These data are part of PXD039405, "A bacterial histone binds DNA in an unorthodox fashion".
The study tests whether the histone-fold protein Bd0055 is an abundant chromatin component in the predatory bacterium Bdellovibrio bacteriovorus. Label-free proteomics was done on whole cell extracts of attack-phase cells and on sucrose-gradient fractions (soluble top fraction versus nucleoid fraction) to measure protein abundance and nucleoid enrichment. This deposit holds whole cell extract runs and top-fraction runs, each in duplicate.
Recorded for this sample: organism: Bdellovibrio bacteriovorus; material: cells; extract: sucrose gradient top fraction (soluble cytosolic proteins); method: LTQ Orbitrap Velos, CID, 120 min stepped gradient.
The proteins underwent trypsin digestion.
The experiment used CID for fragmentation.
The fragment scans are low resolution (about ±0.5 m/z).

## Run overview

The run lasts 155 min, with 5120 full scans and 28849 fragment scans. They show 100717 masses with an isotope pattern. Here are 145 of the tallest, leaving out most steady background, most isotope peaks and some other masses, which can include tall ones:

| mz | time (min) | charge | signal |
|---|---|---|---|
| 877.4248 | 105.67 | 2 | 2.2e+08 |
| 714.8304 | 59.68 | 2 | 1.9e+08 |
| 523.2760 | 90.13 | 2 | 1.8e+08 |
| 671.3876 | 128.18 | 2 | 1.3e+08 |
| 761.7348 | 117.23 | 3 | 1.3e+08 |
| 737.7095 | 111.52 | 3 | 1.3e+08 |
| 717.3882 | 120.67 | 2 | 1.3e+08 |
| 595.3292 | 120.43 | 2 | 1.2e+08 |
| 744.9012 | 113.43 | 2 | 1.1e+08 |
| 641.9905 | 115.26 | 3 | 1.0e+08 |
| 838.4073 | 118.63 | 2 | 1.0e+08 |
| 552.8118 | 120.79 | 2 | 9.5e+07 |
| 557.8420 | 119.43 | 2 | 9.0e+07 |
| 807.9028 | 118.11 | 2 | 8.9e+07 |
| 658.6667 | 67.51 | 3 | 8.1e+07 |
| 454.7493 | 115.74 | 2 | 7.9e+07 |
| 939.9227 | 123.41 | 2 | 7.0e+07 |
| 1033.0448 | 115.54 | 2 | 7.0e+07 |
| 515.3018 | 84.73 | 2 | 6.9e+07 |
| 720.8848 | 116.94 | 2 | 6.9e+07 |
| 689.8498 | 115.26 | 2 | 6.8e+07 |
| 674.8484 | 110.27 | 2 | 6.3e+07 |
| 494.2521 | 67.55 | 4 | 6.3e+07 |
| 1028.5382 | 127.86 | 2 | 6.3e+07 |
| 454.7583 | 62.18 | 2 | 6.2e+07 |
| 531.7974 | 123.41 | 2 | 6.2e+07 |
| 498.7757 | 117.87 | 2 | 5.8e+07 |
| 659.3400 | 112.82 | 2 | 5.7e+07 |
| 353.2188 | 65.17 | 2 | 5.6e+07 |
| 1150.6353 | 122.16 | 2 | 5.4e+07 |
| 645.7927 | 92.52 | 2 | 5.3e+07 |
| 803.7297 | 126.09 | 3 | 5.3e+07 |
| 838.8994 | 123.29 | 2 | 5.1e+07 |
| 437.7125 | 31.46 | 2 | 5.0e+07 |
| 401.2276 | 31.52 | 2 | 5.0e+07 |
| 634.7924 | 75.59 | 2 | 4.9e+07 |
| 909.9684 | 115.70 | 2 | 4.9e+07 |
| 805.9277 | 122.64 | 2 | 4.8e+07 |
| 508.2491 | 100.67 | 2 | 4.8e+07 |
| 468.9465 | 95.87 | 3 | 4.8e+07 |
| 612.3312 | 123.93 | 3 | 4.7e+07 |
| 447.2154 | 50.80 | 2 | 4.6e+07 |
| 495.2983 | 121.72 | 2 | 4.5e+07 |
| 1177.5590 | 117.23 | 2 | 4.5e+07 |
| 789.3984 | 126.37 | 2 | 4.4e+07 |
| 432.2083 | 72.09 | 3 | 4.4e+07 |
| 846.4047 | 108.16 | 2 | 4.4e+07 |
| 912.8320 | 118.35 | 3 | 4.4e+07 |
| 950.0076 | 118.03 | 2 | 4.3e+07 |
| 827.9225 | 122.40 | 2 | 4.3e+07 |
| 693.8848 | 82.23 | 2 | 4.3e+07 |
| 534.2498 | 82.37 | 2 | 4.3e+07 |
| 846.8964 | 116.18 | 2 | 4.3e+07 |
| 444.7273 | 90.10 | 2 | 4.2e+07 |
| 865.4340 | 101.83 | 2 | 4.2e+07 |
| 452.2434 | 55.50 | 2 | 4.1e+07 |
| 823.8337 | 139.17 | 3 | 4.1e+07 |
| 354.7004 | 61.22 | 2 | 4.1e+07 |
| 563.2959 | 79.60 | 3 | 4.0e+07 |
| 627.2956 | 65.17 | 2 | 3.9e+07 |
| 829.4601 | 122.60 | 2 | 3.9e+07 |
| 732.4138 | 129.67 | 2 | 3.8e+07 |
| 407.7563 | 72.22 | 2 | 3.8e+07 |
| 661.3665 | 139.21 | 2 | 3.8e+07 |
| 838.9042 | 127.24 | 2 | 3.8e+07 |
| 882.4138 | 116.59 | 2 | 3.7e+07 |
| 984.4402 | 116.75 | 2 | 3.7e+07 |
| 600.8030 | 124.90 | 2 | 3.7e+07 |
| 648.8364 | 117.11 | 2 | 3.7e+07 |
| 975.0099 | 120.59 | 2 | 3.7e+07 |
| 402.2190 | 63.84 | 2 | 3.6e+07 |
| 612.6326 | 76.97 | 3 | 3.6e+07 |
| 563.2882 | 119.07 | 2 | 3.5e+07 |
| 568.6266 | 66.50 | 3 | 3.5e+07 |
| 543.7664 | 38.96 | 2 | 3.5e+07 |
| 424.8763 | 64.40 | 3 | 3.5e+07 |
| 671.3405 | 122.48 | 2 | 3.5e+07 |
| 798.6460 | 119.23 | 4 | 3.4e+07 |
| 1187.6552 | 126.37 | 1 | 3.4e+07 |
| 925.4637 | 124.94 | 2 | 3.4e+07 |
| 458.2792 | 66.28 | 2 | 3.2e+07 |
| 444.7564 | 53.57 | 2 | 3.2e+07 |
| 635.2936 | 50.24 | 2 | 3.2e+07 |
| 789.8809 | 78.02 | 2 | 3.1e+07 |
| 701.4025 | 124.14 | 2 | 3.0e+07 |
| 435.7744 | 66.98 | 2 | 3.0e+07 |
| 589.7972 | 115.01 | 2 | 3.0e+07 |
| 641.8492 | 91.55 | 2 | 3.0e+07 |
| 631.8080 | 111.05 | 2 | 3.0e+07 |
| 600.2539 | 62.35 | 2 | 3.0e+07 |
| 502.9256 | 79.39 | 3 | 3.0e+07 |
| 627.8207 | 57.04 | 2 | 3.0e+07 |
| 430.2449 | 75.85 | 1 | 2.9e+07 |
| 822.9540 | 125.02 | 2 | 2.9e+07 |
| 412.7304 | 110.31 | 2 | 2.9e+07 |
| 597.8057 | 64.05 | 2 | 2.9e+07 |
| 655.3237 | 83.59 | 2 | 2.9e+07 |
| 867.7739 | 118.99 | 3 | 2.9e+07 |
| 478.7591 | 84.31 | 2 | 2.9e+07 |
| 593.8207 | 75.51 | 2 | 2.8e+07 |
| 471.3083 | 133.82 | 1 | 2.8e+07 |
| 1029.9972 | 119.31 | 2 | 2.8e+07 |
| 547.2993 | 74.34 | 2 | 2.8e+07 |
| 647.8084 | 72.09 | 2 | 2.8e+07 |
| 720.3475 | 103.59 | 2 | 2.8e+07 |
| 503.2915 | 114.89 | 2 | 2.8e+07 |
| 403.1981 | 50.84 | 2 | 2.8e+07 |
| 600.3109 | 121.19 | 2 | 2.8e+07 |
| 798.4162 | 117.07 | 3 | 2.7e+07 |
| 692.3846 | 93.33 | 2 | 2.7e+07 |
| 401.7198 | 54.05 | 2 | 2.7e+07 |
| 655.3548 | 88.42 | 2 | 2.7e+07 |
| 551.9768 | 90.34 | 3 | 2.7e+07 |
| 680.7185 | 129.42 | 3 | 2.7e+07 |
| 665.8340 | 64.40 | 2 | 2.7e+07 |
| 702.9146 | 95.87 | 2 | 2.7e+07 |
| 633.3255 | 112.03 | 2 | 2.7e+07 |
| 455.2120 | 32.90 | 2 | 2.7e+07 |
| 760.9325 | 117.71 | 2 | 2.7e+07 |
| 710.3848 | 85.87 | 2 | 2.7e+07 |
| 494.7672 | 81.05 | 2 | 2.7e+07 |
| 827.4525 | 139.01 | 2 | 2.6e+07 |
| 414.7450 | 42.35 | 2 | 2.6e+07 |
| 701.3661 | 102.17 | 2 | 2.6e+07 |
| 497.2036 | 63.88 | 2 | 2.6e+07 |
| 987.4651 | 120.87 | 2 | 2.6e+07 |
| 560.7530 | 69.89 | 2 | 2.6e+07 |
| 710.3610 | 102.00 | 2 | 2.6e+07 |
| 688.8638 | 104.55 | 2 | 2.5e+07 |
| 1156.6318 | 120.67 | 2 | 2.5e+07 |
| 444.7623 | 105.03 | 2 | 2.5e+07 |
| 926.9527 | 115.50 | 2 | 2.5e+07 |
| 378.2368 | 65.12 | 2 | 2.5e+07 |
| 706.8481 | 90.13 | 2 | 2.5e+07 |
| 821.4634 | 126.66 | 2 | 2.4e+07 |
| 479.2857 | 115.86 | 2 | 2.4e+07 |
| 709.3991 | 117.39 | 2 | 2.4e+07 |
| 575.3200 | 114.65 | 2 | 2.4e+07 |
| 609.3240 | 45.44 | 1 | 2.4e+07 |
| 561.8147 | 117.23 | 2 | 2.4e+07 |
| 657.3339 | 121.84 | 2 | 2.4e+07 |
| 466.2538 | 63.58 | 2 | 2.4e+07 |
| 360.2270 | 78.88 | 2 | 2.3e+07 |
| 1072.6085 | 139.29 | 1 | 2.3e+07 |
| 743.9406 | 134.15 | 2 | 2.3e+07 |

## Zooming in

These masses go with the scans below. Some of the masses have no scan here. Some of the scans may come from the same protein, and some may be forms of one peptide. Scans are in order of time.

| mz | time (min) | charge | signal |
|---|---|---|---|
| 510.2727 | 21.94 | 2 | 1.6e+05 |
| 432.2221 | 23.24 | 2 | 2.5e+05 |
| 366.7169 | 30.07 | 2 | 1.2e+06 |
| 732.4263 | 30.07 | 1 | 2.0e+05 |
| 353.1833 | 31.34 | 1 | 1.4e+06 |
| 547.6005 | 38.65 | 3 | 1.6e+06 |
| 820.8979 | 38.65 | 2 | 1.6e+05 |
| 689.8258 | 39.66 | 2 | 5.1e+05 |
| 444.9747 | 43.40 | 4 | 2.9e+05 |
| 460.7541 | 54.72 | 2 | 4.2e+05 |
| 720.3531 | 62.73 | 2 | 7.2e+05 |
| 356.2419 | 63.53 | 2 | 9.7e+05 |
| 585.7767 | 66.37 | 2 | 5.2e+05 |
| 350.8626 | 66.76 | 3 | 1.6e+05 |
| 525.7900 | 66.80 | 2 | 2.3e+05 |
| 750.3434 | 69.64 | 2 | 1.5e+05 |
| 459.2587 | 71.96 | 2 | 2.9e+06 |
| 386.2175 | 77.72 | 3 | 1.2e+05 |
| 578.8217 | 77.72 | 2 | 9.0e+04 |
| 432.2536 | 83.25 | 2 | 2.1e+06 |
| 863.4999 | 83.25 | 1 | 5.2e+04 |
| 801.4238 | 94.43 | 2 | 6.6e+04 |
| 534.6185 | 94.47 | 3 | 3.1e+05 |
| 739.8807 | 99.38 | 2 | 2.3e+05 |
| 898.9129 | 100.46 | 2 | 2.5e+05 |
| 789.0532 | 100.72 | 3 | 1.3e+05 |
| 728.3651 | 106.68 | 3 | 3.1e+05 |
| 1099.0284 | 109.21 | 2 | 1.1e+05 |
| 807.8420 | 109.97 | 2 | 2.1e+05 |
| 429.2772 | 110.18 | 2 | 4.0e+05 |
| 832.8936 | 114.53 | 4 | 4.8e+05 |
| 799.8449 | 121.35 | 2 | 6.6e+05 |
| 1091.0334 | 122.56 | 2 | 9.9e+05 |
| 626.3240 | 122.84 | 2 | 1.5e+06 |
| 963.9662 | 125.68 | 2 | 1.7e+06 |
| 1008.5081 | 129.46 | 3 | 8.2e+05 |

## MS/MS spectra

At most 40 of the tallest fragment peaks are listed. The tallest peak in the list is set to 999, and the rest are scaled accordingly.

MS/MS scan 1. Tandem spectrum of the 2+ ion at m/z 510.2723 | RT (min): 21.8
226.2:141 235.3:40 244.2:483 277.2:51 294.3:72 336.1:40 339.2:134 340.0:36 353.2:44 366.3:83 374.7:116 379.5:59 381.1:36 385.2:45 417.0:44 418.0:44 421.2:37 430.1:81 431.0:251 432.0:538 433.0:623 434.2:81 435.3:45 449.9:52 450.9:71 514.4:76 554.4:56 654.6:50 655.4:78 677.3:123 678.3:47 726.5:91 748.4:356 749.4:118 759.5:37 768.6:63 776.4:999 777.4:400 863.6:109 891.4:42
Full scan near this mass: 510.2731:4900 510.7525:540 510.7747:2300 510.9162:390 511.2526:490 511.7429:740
Likeliest peptide: RHPDGNVPK, probability 0.95
From: Methyl-accepting chemotaxis protein (trg, Q6MJZ4)
Peak identities:
244.2 → y2
514.4 → y5
726.5 → y7
863.6 → y8
294.3 → b2
677.3 → b6
339.2 → b6++
776.4 → b7
226.2 → y2-H2O
277.2 → b2-NH3
759.5 → b7-NH3
678.3 → b6 13C
777.4 → b7 13C

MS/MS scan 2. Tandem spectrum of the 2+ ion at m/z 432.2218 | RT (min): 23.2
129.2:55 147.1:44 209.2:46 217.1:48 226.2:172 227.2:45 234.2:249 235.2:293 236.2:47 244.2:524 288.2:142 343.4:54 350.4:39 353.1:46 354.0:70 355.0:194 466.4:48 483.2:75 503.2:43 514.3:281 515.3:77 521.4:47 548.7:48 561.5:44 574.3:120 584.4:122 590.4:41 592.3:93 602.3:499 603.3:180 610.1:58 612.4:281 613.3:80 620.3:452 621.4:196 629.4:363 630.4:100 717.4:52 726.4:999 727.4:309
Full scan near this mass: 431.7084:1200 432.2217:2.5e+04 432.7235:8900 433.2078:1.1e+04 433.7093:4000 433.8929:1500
Relative to scan 1, the neutral mass is about 156.10 Da lighter. Shared peaks include scan 1's y2, y5 and y7. Shifted by that mass: scan 1's b6 to 521.4 (b5 here), b7 to 620.3 (b6 here).
Likeliest peptide: HPDGNVPK, probability 0.99
From: Methyl-accepting chemotaxis protein (trg, Q6MJZ4)
Peak identities:
147.1 → y1
244.2 → y2
343.4 → y3
514.3 → y5
629.4 → y6
726.4 → y7
235.2 → b2
521.4 → b5
620.3 → b6
717.4 → b7
129.2 → y1-H2O
226.2 → y2-H2O
612.4 → y6-NH3
217.1 → b2-H2O
503.2 → b5-H2O
602.3 → b6-H2O
592.3 → a6
515.3 → y5 13C
613.3 → y6-NH3 13C
621.4 → b6 13C
630.4 → y6 13C
727.4 → y7 13C

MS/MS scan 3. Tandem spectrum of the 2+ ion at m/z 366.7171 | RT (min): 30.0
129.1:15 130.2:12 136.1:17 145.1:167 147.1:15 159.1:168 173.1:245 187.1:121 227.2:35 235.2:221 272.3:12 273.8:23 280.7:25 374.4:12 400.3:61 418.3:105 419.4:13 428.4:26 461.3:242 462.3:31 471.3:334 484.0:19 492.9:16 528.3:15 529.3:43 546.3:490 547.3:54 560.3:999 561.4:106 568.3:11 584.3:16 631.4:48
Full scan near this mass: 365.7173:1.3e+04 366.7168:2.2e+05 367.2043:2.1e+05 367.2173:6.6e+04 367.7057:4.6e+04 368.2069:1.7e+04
Likeliest peptide: TAVSNIK, probability 0.98
From: Methyl-accepting chemotaxis protein (trg, Q6MJZ4)
Peak identities:
147.1 → y1
461.3 → y4
560.3 → y5
280.7 → y5++
631.4 → y6
173.1 → b2
145.1 → a2
462.3 → y4 13C
561.4 → y5 13C

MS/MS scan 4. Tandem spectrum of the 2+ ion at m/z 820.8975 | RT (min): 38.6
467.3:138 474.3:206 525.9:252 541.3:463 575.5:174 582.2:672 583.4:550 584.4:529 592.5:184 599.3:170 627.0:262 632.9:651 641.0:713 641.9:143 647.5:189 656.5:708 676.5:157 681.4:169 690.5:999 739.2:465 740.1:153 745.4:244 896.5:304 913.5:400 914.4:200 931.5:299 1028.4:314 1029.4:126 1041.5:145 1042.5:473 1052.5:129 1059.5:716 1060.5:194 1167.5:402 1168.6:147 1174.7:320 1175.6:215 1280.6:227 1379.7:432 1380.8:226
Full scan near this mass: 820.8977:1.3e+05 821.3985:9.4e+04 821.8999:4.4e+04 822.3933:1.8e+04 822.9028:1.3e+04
Likeliest peptide: TEVHDQGERDLVDK, probability 0.99
From: Methyl-accepting chemotaxis protein (trg, Q6MJZ4)
Peak identities:
474.3 → y4
745.4 → y6
931.5 → y8
1059.5 → y9
1174.7 → y10
656.5 → y11++
467.3 → b4
582.2 → b5
896.5 → b8
1052.5 → b9
1167.5 → b10
1280.6 → b11
641.0 → b11++
1379.7 → b12
690.5 → b12++
1041.5 → y9-H2O
647.5 → y11-H2O++
1060.5 → y9 13C
1168.6 → b10 13C
1175.6 → y10 13C
1380.8 → b12 13C

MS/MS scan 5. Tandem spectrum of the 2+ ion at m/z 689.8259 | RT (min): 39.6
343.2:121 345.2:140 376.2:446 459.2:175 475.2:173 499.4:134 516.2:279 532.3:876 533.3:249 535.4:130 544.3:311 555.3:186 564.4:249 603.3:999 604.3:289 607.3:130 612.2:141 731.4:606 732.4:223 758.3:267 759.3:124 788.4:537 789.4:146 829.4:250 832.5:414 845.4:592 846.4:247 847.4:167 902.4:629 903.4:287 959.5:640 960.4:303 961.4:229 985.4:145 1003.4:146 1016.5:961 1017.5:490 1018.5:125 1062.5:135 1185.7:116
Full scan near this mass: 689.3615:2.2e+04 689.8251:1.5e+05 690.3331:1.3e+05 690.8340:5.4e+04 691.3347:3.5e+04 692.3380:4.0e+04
Likeliest peptide: FGSAGGGGGGAAGVNSR, probability 0.99
From: Peptide ABC transporter, permease protein (Bd0358, Q6MQU8)
Peak identities:
376.2 → y3
475.2 → y4
532.3 → y5
603.3 → y6
731.4 → y8
788.4 → y9
845.4 → y10
902.4 → y11
959.5 → y12
1016.5 → y13
544.3 → y14++
847.4 → b12
1003.4 → b14
535.4 → y14-H2O++
607.3 → y16-H2O++
345.2 → b4-H2O
459.2 → b6-H2O
516.2 → b7-H2O
758.3 → b11-H2O
829.4 → b12-H2O
985.4 → b14-H2O
533.3 → y5 13C
604.3 → y6 13C
732.4 → y8 13C
759.3 → b11-H2O 13C
789.4 → y9 13C
846.4 → y10 13C
903.4 → y11 13C
960.4 → y12 13C
1017.5 → y13 13C

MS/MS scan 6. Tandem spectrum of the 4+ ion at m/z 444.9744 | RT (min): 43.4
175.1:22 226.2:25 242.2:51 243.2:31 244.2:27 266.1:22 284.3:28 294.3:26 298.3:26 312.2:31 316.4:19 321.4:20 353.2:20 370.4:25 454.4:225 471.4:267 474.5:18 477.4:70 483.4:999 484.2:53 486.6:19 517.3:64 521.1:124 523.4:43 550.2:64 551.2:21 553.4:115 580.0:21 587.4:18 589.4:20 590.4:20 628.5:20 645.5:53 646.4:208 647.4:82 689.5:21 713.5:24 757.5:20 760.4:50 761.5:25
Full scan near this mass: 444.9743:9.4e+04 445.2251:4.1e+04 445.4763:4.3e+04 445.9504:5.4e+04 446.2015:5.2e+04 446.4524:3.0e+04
Likeliest peptide: no reliable match

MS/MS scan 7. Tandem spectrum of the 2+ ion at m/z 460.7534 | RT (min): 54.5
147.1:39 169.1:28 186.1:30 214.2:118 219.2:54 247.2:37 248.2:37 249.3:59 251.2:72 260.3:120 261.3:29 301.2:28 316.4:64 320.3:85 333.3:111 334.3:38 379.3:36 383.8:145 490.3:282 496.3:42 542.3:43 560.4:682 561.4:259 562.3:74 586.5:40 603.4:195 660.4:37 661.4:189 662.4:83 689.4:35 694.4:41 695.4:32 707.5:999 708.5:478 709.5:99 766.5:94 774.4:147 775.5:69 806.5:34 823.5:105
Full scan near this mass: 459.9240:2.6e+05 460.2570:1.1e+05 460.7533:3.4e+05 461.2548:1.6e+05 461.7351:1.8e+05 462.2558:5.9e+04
Likeliest peptide: GGVFYHLK, probability 0.99
From: Ribosomal RNA small subunit methyltransferase G 3 (rsmG3, Q6MGL7)
Peak identities:
147.1 → y1
260.3 → y2
560.4 → y4
707.5 → y5
806.5 → y6
214.2 → b3
661.4 → b6
774.4 → b7
379.3 → y3-H2O
689.4 → y5-H2O
186.1 → a3
496.3 → a5
561.4 → y4 13C
662.4 → b6 13C
708.5 → y5 13C
775.5 → b7 13C

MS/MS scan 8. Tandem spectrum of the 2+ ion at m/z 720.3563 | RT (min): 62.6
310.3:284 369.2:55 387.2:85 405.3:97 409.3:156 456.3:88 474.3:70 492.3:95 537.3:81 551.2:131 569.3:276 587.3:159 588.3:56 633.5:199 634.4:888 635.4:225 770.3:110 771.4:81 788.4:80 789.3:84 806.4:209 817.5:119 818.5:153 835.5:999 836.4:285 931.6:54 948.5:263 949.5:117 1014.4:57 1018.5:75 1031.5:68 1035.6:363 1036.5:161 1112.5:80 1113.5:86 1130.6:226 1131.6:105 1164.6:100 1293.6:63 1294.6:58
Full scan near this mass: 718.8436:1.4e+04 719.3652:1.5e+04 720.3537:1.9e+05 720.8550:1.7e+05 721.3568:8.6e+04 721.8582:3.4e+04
Likeliest peptide: SSTESLNSPGAVYK, probability 0.99
From: Putative glutamate--cysteine ligase (gshA, Q6MH05)
Peak identities:
310.3 → y2
409.3 → y3
537.3 → y5
634.4 → y6
835.5 → y8
948.5 → y9
1035.6 → y10
1164.6 → y11
633.5 → y12++
405.3 → b4
492.3 → b5
806.4 → b8
1031.5 → b11
1130.6 → b12
1293.6 → b13
817.5 → y8-H2O
818.5 → y8-NH3
931.6 → y9-NH3
1018.5 → y10-NH3
387.2 → b4-H2O
474.3 → b5-H2O
587.3 → b6-H2O
788.4 → b8-H2O
789.3 → b8-NH3
1014.4 → b11-NH3
1112.5 → b12-H2O
1113.5 → b12-NH3
635.4 → y6 13C
836.4 → y8 13C
949.5 → y9 13C
1036.5 → y10 13C
1131.6 → b12 13C
1294.6 → b13 13C

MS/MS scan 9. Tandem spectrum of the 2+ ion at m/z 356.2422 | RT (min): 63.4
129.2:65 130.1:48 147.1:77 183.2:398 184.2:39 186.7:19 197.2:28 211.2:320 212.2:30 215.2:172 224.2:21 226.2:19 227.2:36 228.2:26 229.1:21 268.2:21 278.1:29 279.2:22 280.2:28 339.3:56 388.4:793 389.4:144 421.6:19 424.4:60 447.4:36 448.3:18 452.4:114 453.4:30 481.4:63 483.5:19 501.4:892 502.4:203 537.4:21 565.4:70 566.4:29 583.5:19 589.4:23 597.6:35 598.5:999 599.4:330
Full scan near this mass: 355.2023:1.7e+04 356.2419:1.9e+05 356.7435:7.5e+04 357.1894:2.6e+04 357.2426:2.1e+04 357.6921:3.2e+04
Likeliest peptide: LPIGAIK, probability 0.99
From: Ribosomal RNA small subunit methyltransferase G 3 (rsmG3, Q6MGL7)
Peak identities:
147.1 → y1
388.4 → y4
501.4 → y5
598.5 → y6
211.2 → b2
452.4 → b5
565.4 → b6
129.2 → y1-H2O
183.2 → a2
424.4 → a5
537.4 → a6
389.4 → y4 13C
453.4 → b5 13C
502.4 → y5 13C
566.4 → b6 13C
599.4 → y6 13C

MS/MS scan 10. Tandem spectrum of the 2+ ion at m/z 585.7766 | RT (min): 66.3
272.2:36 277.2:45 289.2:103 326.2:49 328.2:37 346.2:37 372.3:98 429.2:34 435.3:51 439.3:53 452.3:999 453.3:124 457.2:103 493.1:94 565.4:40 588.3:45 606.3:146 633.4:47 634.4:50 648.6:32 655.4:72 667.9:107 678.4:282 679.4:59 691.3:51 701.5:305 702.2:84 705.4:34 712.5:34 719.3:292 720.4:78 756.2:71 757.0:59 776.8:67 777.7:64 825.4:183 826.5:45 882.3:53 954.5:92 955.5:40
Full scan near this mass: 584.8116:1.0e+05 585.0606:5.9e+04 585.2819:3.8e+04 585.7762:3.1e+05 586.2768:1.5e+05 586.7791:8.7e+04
Likeliest peptide: TDEM[Oxidation]LIYNR, probability 0.99
From: Methyl-accepting chemotaxis protein (trg, Q6MJZ4)
Peak identities:
289.2 → y2
452.3 → y3
565.4 → y4
678.4 → y5
825.4 → y6
954.5 → y7
346.2 → b3
493.1 → b4
606.3 → b5
719.3 → b6
882.3 → b7
272.2 → y2-NH3
435.3 → y3-NH3
328.2 → b3-H2O
588.3 → b5-H2O
691.3 → a6
453.3 → y3 13C
679.4 → y5 13C
720.4 → b6 13C
826.5 → y6 13C
955.5 → y7 13C

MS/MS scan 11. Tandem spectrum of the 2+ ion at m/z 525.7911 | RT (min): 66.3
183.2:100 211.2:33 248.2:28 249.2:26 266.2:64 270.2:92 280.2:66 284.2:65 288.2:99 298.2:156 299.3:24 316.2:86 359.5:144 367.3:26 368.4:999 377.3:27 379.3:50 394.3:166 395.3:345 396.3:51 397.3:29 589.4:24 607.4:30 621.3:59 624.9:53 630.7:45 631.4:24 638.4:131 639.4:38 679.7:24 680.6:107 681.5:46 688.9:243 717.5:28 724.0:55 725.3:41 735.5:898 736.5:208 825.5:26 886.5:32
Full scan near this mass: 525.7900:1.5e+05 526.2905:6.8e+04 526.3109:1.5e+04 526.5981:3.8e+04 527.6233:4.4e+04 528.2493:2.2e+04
Likeliest peptide: EWPIIQHK, probability 0.95
From: Gamma-glutamylcyclotransferase (Bd1350, Q6MNB0)
Peak identities:
284.2 → y2
638.4 → y5
735.5 → y6
368.4 → y6++
316.2 → b2
266.2 → y2-H2O
394.3 → y3-H2O
717.5 → y6-H2O
298.2 → b2-H2O
886.5 → b7-H2O
288.2 → a2
395.3 → b3-H2O or y3-NH3
736.5 → y6 13C

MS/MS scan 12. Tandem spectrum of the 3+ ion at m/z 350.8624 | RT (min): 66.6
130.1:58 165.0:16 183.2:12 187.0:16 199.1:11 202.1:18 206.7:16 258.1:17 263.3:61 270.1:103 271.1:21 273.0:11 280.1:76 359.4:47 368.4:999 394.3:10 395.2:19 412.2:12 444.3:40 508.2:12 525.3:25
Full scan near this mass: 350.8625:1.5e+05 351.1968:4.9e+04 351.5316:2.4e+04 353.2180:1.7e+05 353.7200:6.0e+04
Likeliest peptide: EWPIIQHK, probability 0.90
From: Gamma-glutamylcyclotransferase (Bd1350, Q6MNB0)
Peak identities:
525.3 → y4
263.3 → y4++
368.4 → y6++
130.1 → y1-NH3
359.4 → y6-H2O++

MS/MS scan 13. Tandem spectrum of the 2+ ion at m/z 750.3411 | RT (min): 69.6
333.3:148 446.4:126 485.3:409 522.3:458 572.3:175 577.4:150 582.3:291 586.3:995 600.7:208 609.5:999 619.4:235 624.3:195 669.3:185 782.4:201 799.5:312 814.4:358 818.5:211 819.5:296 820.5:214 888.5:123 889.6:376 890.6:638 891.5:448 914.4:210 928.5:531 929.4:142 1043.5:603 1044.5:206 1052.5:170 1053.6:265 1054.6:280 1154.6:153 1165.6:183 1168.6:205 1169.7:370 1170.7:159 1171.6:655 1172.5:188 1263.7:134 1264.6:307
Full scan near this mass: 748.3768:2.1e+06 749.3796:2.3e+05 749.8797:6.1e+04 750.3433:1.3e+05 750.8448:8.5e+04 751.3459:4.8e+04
Likeliest peptide: SLQQDNLDTYM[Oxidation]R, probability 0.99
From: Putative aminopeptidase (Bd0755, Q6MPT6)
Peak identities:
485.3 → y3
586.3 → y4
814.4 → y6
928.5 → y7
1043.5 → y8
522.3 → y8++
1171.6 → y9
572.3 → b5
799.5 → b7
914.4 → b8
1154.6 → y9-NH3
577.4 → y9-H2O++
669.3 → b6-NH3
782.4 → b7-NH3
929.4 → y7 13C
1044.5 → y8 13C
1172.5 → y9 13C

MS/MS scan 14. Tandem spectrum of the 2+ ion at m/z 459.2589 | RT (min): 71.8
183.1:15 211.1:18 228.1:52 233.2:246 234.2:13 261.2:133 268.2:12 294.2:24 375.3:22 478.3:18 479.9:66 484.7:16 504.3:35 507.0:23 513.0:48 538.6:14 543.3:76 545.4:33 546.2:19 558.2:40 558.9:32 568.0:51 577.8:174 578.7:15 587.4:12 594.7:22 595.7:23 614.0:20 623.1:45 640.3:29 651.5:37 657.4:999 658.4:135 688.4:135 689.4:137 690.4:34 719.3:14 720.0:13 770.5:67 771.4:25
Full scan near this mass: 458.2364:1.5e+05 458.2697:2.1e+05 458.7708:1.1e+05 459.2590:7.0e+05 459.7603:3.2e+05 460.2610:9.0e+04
Likeliest peptide: FLNEPGLK, probability 0.99
From: Methyl-accepting chemotaxis protein (trg, Q6MJZ4)
Peak identities:
543.3 → y5
657.4 → y6
770.5 → y7
261.2 → b2
375.3 → b3
504.3 → b4
658.4 → b6
771.4 → b7
233.2 → a2

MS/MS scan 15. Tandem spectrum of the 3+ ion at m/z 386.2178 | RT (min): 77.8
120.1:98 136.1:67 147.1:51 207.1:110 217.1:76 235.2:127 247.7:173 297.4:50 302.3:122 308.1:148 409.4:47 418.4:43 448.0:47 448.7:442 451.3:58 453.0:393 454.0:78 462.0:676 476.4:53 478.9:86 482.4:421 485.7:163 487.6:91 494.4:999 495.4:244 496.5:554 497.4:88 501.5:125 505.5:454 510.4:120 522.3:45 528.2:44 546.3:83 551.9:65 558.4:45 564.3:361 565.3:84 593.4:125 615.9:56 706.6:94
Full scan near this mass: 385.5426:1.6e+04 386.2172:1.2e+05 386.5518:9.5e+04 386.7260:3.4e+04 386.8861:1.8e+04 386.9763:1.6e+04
Likeliest peptide: FSSEIVPHLK, probability 0.99
From: Putative aminopeptidase (Bd0755, Q6MPT6)
Peak identities:
147.1 → y1
494.4 → y4
247.7 → y4++
593.4 → y5
297.4 → y5++
706.6 → y6
418.4 → y7++
462.0 → y8++
505.5 → y9++
235.2 → b2
451.3 → b4
564.3 → b5
476.4 → y4-H2O
409.4 → y7-H2O++
217.1 → b2-H2O
546.3 → b5-H2O
207.1 → a2
120.1 → immonium F
495.4 → y4 13C
565.3 → b5 13C

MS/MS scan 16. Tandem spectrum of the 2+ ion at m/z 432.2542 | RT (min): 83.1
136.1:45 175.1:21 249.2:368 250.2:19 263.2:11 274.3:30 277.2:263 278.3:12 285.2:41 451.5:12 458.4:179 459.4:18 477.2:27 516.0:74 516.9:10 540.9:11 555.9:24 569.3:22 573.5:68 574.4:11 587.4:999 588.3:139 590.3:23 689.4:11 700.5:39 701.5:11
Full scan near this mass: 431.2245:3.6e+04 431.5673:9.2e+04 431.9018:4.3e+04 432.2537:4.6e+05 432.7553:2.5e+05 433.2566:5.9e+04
Likeliest peptide: YLEALVR, probability 0.99
From: Gamma-glutamylcyclotransferase (Bd1350, Q6MNB0)
Peak identities:
175.1 → y1
274.3 → y2
458.4 → y4
587.4 → y5
700.5 → y6
277.2 → b2
477.2 → b4
590.3 → b5
689.4 → b6
569.3 → y5-H2O
285.2 → y5-H2O++
249.2 → a2
588.3 → y5 13C
701.5 → y6 13C

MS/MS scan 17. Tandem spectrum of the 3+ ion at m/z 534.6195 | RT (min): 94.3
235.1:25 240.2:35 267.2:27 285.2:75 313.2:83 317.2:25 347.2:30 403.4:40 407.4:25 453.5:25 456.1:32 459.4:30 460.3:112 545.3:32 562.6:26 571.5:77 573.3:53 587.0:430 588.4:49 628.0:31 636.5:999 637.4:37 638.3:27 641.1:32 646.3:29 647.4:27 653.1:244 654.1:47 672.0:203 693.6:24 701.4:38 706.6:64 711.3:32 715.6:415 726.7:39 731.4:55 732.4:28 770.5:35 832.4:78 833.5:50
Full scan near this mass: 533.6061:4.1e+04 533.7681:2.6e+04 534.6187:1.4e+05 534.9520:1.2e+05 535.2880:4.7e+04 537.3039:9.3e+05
Likeliest peptide: GDSAVNEEVIEALKK, probability 0.99
From: Peptide ABC transporter, permease protein (Bd0358, Q6MQU8)
Peak identities:
459.4 → y4
588.4 → y5
701.4 → y6
587.0 → y10++
636.5 → y11++
672.0 → y12++
715.6 → y13++
313.2 → b4-H2O

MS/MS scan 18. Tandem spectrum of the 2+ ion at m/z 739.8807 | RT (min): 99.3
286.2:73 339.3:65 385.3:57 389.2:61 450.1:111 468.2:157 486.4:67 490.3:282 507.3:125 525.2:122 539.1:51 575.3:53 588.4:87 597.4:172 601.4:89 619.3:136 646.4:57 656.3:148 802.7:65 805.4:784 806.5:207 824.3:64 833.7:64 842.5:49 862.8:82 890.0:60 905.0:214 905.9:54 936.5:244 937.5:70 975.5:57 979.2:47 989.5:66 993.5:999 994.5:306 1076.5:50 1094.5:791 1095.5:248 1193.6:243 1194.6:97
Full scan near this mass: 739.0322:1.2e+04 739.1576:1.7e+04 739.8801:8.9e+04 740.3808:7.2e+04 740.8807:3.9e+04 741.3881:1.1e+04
Likeliest peptide: EGVVTGMSVETTLR, probability 0.99
From: Gamma-glutamylcyclotransferase (Bd1350, Q6MNB0)
Peak identities:
389.2 → y3
490.3 → y4
619.3 → y5
805.4 → y7
936.5 → y8
993.5 → y9
1094.5 → y10
1193.6 → y11
597.4 → y11++
286.2 → b3
385.3 → b4
486.4 → b5
989.5 → b10
601.4 → y5-H2O
975.5 → y9-H2O
1076.5 → y10-H2O
588.4 → y11-H2O++
468.2 → b5-H2O
525.2 → b6-H2O
656.3 → b7-H2O
842.5 → b9-H2O
646.4 → a7
806.5 → y7 13C
937.5 → y8 13C
994.5 → y9 13C
1095.5 → y10 13C
1194.6 → y11 13C

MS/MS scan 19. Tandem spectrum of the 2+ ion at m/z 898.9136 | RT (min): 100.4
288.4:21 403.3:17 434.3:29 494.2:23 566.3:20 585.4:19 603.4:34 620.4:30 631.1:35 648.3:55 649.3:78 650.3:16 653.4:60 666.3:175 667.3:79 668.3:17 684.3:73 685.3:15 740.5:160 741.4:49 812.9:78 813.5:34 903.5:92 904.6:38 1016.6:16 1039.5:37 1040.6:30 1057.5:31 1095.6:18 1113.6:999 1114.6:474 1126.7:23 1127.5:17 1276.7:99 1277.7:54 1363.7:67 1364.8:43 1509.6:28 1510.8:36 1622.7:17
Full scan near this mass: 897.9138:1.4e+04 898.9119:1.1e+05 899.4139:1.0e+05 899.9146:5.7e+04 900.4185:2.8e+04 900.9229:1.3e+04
Likeliest peptide: TANM[Oxidation]SYPIYSSYDIR, probability 0.99
From: Putative glutamate--cysteine ligase (gshA, Q6MH05)
Peak identities:
288.4 → y2
403.3 → y3
566.3 → y4
653.4 → y5
740.5 → y6
903.5 → y7
1113.6 → y9
1276.7 → y10
1363.7 → y11
1510.8 → y12
812.9 → y13++
434.3 → b4
684.3 → b6
1057.5 → b9
1509.6 → b13
1622.7 → b14
1095.6 → y9-H2O
666.3 → b6-H2O
1039.5 → b9-H2O
1126.7 → b10-H2O
685.3 → b6 13C
741.4 → y6 13C
904.6 → y7 13C
1114.6 → y9 13C
1277.7 → y10 13C
1364.8 → y11 13C

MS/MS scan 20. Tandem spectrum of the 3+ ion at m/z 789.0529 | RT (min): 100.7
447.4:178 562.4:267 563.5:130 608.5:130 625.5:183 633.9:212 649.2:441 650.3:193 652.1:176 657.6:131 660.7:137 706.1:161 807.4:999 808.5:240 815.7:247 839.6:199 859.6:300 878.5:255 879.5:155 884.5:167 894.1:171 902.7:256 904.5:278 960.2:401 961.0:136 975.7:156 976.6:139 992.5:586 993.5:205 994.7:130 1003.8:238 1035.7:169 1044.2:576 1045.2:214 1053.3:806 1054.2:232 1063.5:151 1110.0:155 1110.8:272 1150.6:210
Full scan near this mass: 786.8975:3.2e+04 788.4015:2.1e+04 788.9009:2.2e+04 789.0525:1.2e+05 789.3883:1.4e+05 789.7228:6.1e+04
Likeliest peptide: LHGVFAITSSMASANAASSDSVNK, probability 0.99
From: Methyl-accepting chemotaxis protein (trg, Q6MJZ4)
Peak identities:
447.4 → y4
562.4 → y5
807.4 → y8
878.5 → y9
992.5 → y10
1063.5 → y11
1150.6 → y12
625.5 → b6
839.6 → b8
608.5 → b12++
652.1 → b13++
815.7 → b17++
902.7 → b19++
960.2 → b20++
1003.8 → b21++
1053.3 → b22++
1110.0 → b23++
1044.2 → b22-H2O++
563.5 → y5 13C
808.5 → y8 13C
879.5 → y9 13C
993.5 → y10 13C

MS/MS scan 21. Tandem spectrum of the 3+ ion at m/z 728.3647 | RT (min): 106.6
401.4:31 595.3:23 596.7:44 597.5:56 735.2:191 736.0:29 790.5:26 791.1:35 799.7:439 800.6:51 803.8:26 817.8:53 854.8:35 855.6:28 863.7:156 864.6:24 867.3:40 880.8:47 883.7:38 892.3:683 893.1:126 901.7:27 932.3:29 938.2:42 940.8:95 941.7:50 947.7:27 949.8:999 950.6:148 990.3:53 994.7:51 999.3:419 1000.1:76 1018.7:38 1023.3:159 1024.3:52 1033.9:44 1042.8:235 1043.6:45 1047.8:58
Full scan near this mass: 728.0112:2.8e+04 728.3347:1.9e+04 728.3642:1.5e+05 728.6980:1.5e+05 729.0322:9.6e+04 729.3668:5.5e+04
Likeliest peptide: VSVDGQEFEATAFVTSPSRR, probability 0.90
From: Gamma-glutamylcyclotransferase (Bd1350, Q6MNB0)
Peak identities:
596.7 → y11++
735.2 → y13++
799.7 → y14++
863.7 → y15++
892.3 → y16++
949.8 → y17++
999.3 → y18++
1042.8 → y19++
940.8 → y17-H2O++ or y17-NH3++

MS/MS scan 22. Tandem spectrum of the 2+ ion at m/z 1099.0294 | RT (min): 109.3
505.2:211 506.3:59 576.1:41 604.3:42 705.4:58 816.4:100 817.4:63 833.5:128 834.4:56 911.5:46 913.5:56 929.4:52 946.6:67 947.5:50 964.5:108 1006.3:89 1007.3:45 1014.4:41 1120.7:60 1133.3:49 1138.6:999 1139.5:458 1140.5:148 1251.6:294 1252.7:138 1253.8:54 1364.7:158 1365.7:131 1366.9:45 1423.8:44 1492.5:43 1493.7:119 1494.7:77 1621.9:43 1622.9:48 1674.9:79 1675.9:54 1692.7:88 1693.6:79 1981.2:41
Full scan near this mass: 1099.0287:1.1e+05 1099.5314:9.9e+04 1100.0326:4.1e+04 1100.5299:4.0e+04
Likeliest peptide: GEQNM[Oxidation]QELISSMQTVSVTAK, probability 0.99
From: Methyl-accepting chemotaxis protein (trg, Q6MJZ4)
Peak identities:
505.2 → y5
604.3 → y6
705.4 → y7
833.5 → y8
964.5 → y9
1138.6 → y11
1251.6 → y12
1364.7 → y13
1493.7 → y14
1621.9 → y15
1006.3 → y18++
576.1 → b5
1492.5 → b13
1692.7 → b15
1120.7 → y11-H2O
929.4 → b8-NH3
816.4 → b7-NH3 or y8-NH3
506.3 → y5 13C
834.4 → y8 13C
1139.5 → y11 13C
1252.7 → y12 13C
1365.7 → y13 13C
1494.7 → y14 13C
1622.9 → y15 13C
1693.6 → b15 13C

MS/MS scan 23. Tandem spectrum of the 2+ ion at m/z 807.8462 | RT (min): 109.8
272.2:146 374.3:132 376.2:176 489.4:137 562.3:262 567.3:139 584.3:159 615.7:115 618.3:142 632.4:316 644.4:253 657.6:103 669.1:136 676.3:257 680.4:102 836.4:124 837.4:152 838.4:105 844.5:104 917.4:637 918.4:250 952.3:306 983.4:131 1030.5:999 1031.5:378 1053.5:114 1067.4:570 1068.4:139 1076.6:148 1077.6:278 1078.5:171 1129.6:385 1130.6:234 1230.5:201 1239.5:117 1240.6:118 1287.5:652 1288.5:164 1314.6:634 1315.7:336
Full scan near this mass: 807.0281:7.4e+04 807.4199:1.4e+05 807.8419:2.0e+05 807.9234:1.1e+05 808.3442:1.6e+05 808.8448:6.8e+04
Likeliest peptide: DVLGYDM[Oxidation]ENWGDGK, probability 0.99
From: Methyl-accepting chemotaxis protein (trg, Q6MJZ4)
Peak identities:
376.2 → y4
562.3 → y5
676.3 → y6
952.3 → y8
1067.4 → y9
1230.5 → y10
615.7 → y10++
1287.5 → y11
644.4 → y11++
1053.5 → b9
1239.5 → b10
1068.4 → y9 13C
1288.5 → y11 13C

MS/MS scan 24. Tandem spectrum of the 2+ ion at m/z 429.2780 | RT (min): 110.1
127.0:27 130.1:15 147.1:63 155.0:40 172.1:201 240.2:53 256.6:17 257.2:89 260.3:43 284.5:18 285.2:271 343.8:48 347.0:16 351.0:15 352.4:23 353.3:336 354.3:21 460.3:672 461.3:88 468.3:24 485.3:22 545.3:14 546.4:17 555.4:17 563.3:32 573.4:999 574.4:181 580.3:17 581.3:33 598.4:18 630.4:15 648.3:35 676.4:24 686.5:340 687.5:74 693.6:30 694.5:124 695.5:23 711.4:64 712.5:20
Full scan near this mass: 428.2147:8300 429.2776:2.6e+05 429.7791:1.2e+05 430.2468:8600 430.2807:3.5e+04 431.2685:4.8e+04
Likeliest peptide: GNILSLIK, probability 0.99
From: UDP-N-acetyl-D-quinovosamine 4-epimerase (Bd1697, Q6MMD8)
Peak identities:
147.1 → y1
260.3 → y2
460.3 → y4
573.4 → y5
686.5 → y6
343.8 → y6++
172.1 → b2
285.2 → b3
485.3 → b5
598.4 → b6
711.4 → b7
555.4 → y5-H2O
155.0 → b2-NH3
468.3 → b5-NH3
580.3 → b6-H2O
581.3 → b6-NH3
694.5 → b7-NH3
257.2 → a3
461.3 → y4 13C
574.4 → y5 13C
687.5 → y6 13C
695.5 → b7-NH3 13C
712.5 → b7 13C

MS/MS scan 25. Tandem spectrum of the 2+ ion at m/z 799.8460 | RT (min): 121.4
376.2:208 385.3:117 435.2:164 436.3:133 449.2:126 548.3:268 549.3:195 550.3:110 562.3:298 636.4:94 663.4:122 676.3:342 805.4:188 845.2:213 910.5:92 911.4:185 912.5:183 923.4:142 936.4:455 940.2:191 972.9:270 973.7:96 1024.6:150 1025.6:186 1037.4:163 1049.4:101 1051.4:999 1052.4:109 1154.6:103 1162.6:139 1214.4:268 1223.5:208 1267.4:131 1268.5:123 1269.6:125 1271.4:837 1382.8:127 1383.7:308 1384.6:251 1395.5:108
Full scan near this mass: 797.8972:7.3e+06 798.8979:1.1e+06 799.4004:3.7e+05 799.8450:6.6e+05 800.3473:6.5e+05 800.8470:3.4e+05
Relative to scan 23, this peptide measures about 16.00 Da lighter. Recurring here: scan 23's y4, y5 and y6. Shifted by that mass: that scan's b9 to 1037.4, b10 to 1223.5, y8 to 936.4, y9 to 1051.4, y10 to 1214.4.
Likeliest peptide: DVLGYDMENWGDGK, probability 0.99
From: Methyl-accepting chemotaxis protein (trg, Q6MJZ4)
Peak identities:
376.2 → y4
562.3 → y5
676.3 → y6
805.4 → y7
936.4 → y8
1051.4 → y9
1214.4 → y10
1271.4 → y11
636.4 → y11++
1384.6 → y12
385.3 → b4
548.3 → b5
663.4 → b6
923.4 → b8
1037.4 → b9
1223.5 → b10
1395.5 → b12
1052.4 → y9 13C

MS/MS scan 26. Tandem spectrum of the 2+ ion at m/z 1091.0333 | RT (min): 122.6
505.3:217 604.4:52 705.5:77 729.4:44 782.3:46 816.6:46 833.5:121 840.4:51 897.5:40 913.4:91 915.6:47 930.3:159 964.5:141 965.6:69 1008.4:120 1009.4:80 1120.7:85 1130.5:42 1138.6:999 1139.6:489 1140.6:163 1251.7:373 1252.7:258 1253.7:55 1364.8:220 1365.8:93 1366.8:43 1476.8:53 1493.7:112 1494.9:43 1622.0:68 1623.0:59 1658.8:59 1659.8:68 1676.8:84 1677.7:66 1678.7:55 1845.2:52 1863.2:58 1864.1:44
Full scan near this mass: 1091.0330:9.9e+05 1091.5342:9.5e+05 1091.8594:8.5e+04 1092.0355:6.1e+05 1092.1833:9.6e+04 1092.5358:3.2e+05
Compared with scan 22, this peptide measures about 15.99 Da lighter. Recurring here: that scan's y7, y8, y9, y11, y12, y13, y14 and y15. Moved by the same mass: scan 22's b15 to 1676.8.
Likeliest peptide: GEQNMQELISSMQTVSVTAK, probability 0.99
From: Methyl-accepting chemotaxis protein (trg, Q6MJZ4)
Peak identities:
505.3 → y5
604.4 → y6
705.5 → y7
833.5 → y8
964.5 → y9
1138.6 → y11
1251.7 → y12
1364.8 → y13
1493.7 → y14
1622.0 → y15
930.3 → b8
1130.5 → b10
1676.8 → b15
1120.7 → y11-H2O
913.4 → b8-NH3
1658.8 → b15-H2O
1659.8 → b15-NH3
965.6 → y9 13C
1139.6 → y11 13C
1252.7 → y12 13C
1365.8 → y13 13C
1494.9 → y14 13C
1623.0 → y15 13C
1677.7 → b15 13C

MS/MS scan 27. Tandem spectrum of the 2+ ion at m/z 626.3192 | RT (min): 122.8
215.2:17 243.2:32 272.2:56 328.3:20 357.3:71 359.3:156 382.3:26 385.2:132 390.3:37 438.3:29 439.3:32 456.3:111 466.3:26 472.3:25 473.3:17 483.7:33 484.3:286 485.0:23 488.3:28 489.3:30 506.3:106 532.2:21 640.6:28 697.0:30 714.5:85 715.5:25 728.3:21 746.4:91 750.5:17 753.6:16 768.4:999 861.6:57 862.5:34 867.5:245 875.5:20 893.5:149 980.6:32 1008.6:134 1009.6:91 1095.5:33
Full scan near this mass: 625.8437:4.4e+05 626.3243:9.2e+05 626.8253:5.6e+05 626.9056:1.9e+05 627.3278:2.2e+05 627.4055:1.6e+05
Likeliest peptide: GVDLVFDFPSR, probability 0.99
From: Gamma-glutamylcyclotransferase (Bd1350, Q6MNB0)
Peak identities:
359.3 → y3
506.3 → y4
768.4 → y6
867.5 → y7
980.6 → y8
1095.5 → y9
272.2 → b3
385.2 → b4
484.3 → b5
746.4 → b7
893.5 → b8
488.3 → y4-H2O
489.3 → y4-NH3
466.3 → b5-H2O
728.3 → b7-H2O
875.5 → b8-H2O
357.3 → a4
456.3 → a5

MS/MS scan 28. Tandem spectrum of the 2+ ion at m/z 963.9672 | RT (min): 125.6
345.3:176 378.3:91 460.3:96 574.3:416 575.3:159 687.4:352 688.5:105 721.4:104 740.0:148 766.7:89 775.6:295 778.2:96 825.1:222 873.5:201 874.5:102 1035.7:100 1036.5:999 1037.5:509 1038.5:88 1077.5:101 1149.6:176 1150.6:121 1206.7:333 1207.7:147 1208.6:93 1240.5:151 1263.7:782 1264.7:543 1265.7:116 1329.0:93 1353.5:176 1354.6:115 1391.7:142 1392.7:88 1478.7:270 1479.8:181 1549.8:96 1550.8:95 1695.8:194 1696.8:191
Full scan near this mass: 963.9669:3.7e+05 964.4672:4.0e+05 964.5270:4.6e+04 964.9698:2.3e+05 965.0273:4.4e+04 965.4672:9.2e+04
Likeliest peptide: DYVASQGGLADYINDIGR, probability 0.99
From: Methyl-accepting chemotaxis protein (trg, Q6MJZ4)
Peak identities:
345.3 → y3
460.3 → y4
574.3 → y5
687.4 → y6
1036.5 → y9
1149.6 → y10
1206.7 → y11
1263.7 → y12
1391.7 → y13
1478.7 → y14
740.0 → y14++
1549.8 → y15
775.6 → y15++
825.1 → y16++
378.3 → b3
721.4 → b7
778.2 → b8
1077.5 → b11
1240.5 → b12
1353.5 → b13
1695.8 → b16
873.5 → b9-H2O
575.3 → y5 13C
688.5 → y6 13C
874.5 → b9-H2O 13C
1037.5 → y9 13C
1150.6 → y10 13C
1207.7 → y11 13C
1264.7 → y12 13C
1354.6 → b13 13C
1392.7 → y13 13C
1479.8 → y14 13C
1550.8 → y15 13C
1696.8 → b16 13C

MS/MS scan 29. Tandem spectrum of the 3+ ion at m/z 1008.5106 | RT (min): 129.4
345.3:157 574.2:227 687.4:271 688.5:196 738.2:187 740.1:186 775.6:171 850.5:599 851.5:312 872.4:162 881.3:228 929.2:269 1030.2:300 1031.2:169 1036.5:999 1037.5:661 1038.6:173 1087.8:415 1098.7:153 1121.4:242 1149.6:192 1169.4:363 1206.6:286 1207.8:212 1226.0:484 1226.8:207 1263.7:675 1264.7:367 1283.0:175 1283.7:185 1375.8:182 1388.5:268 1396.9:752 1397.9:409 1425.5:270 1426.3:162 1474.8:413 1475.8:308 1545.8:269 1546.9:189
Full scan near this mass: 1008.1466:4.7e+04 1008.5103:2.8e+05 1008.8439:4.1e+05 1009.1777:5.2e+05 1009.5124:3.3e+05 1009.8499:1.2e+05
Relative to scan 28, this peptide measures about 1096.59 Da heavier. Recurring here: that scan's y5, y6, y9, y10, y11, y12, y14++ and y15++. Moved by the same mass: that scan's b3 to 1474.8 (b13 here).
Likeliest peptide: AILDQLEGTRDYVASQGGLADYINDIGR, probability 0.99
From: Methyl-accepting chemotaxis protein (trg, Q6MJZ4)
Peak identities:
345.3 → y3
574.2 → y5
687.4 → y6
850.5 → y7
1036.5 → y9
1149.6 → y10
1206.6 → y11
1263.7 → y12
740.1 → y14++
775.6 → y15++
1121.4 → y21++
1375.8 → b12
1474.8 → b13
738.2 → b13++
1545.8 → b14
881.3 → b16++
1030.2 → b20++
1087.8 → b21++
1169.4 → b22++
1226.0 → b23++
1283.0 → b24++
1396.9 → b26++
1425.5 → b27++
929.2 → b18-H2O++
872.4 → b16-NH3++ or b16-H2O++
851.5 → y7 13C
1037.5 → y9 13C
1207.8 → y11 13C
1264.7 → y12 13C
1475.8 → b13 13C
1546.9 → b14 13C

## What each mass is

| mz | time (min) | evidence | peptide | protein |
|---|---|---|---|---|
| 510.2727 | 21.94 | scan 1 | RHPDGNVPK | trg |
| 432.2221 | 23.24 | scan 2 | HPDGNVPK | trg |
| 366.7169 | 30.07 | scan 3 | TAVSNIK | trg |
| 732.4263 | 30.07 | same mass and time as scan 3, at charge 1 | TAVSNIK | trg |
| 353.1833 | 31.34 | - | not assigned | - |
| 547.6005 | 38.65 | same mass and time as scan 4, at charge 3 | TEVHDQGERDLVDK | trg |
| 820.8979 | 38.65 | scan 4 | TEVHDQGERDLVDK | trg |
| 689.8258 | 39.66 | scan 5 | FGSAGGGGGGAAGVNSR | Peptide ABC transporter, permease protein (Q6MQU8) |
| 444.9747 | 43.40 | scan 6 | not assigned | - |
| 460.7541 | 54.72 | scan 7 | GGVFYHLK | rsmG3 |
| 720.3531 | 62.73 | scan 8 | SSTESLNSPGAVYK | gshA |
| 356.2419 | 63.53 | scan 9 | LPIGAIK | rsmG3 |
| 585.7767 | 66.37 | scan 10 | TDEM[Oxidation]LIYNR | trg |
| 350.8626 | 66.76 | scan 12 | EWPIIQHK | Gamma-glutamylcyclotransferase (Q6MNB0) |
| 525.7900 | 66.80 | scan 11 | EWPIIQHK | Gamma-glutamylcyclotransferase (Q6MNB0) |
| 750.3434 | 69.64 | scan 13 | SLQQDNLDTYM[Oxidation]R | Putative aminopeptidase (Q6MPT6) |
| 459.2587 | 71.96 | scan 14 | FLNEPGLK | trg |
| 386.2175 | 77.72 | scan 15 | FSSEIVPHLK | Putative aminopeptidase (Q6MPT6) |
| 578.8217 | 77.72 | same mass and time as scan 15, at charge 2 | FSSEIVPHLK | Putative aminopeptidase (Q6MPT6) |
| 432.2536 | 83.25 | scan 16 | YLEALVR | Gamma-glutamylcyclotransferase (Q6MNB0) |
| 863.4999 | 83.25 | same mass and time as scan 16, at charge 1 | YLEALVR | Gamma-glutamylcyclotransferase (Q6MNB0) |
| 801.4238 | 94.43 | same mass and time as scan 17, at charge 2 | GDSAVNEEVIEALKK | Peptide ABC transporter, permease protein (Q6MQU8) |
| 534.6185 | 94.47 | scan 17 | GDSAVNEEVIEALKK | Peptide ABC transporter, permease protein (Q6MQU8) |
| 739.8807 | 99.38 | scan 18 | EGVVTGMSVETTLR | Gamma-glutamylcyclotransferase (Q6MNB0) |
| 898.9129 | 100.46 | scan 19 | TANM[Oxidation]SYPIYSSYDIR | gshA |
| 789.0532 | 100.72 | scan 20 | LHGVFAITSSMASANAASSDSVNK | trg |
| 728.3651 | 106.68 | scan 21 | VSVDGQEFEATAFVTSPSRR | Gamma-glutamylcyclotransferase (Q6MNB0) |
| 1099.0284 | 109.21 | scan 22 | GEQNM[Oxidation]QELISSMQTVSVTAK | trg |
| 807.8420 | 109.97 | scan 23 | DVLGYDM[Oxidation]ENWGDGK | trg |
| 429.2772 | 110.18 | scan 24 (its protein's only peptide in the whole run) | GNILSLIK | UDP-N-acetyl-D-quinovosamine 4-epimerase (Q6MMD8) (rests on one peptide) |
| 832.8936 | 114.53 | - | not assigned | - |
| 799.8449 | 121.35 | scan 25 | DVLGYDMENWGDGK | trg |
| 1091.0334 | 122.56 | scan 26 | GEQNMQELISSMQTVSVTAK | trg |
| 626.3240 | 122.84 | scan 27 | GVDLVFDFPSR | Gamma-glutamylcyclotransferase (Q6MNB0) |
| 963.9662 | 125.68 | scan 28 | DYVASQGGLADYINDIGR | trg |
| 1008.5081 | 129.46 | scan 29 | AILDQLEGTRDYVASQGGLADYINDIGR | trg |

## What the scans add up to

- Scans 1, 2, 3, 4, 10, 14, 20, 22, 23, 25, 26, 28 and 29: 11 peptides of Methyl-accepting chemotaxis protein (trg, Q6MJZ4). These scans cover residues 30-43, 46-82, 128-144, 185-222, 251-257 and 326-345 of its 512 residues.
- Scans 5 and 17: 2 peptides of Peptide ABC transporter, permease protein (Bd0358, Q6MQU8). These scans cover residues 44-75 of its 343 residues.
- Scans 7 and 9: 2 peptides of Ribosomal RNA small subunit methyltransferase G 3 (rsmG3, Q6MGL7). These scans cover residues 169-176 and 205-211 of its 221 residues.
- Scans 8 and 19: 2 peptides of Putative glutamate--cysteine ligase (gshA, Q6MH05). These scans cover residues 25-39 and 352-365 of its 418 residues.
- Scans 11, 12, 16, 18, 21 and 27: 5 peptides of Gamma-glutamylcyclotransferase (Bd1350, Q6MNB0). These scans cover residues 59-69, 97-138 and 148-154 of its 177 residues.
- Scans 13 and 15: 2 peptides of Putative aminopeptidase (Bd0755, Q6MPT6). These scans cover residues 133-144 and 272-281 of its 349 residues.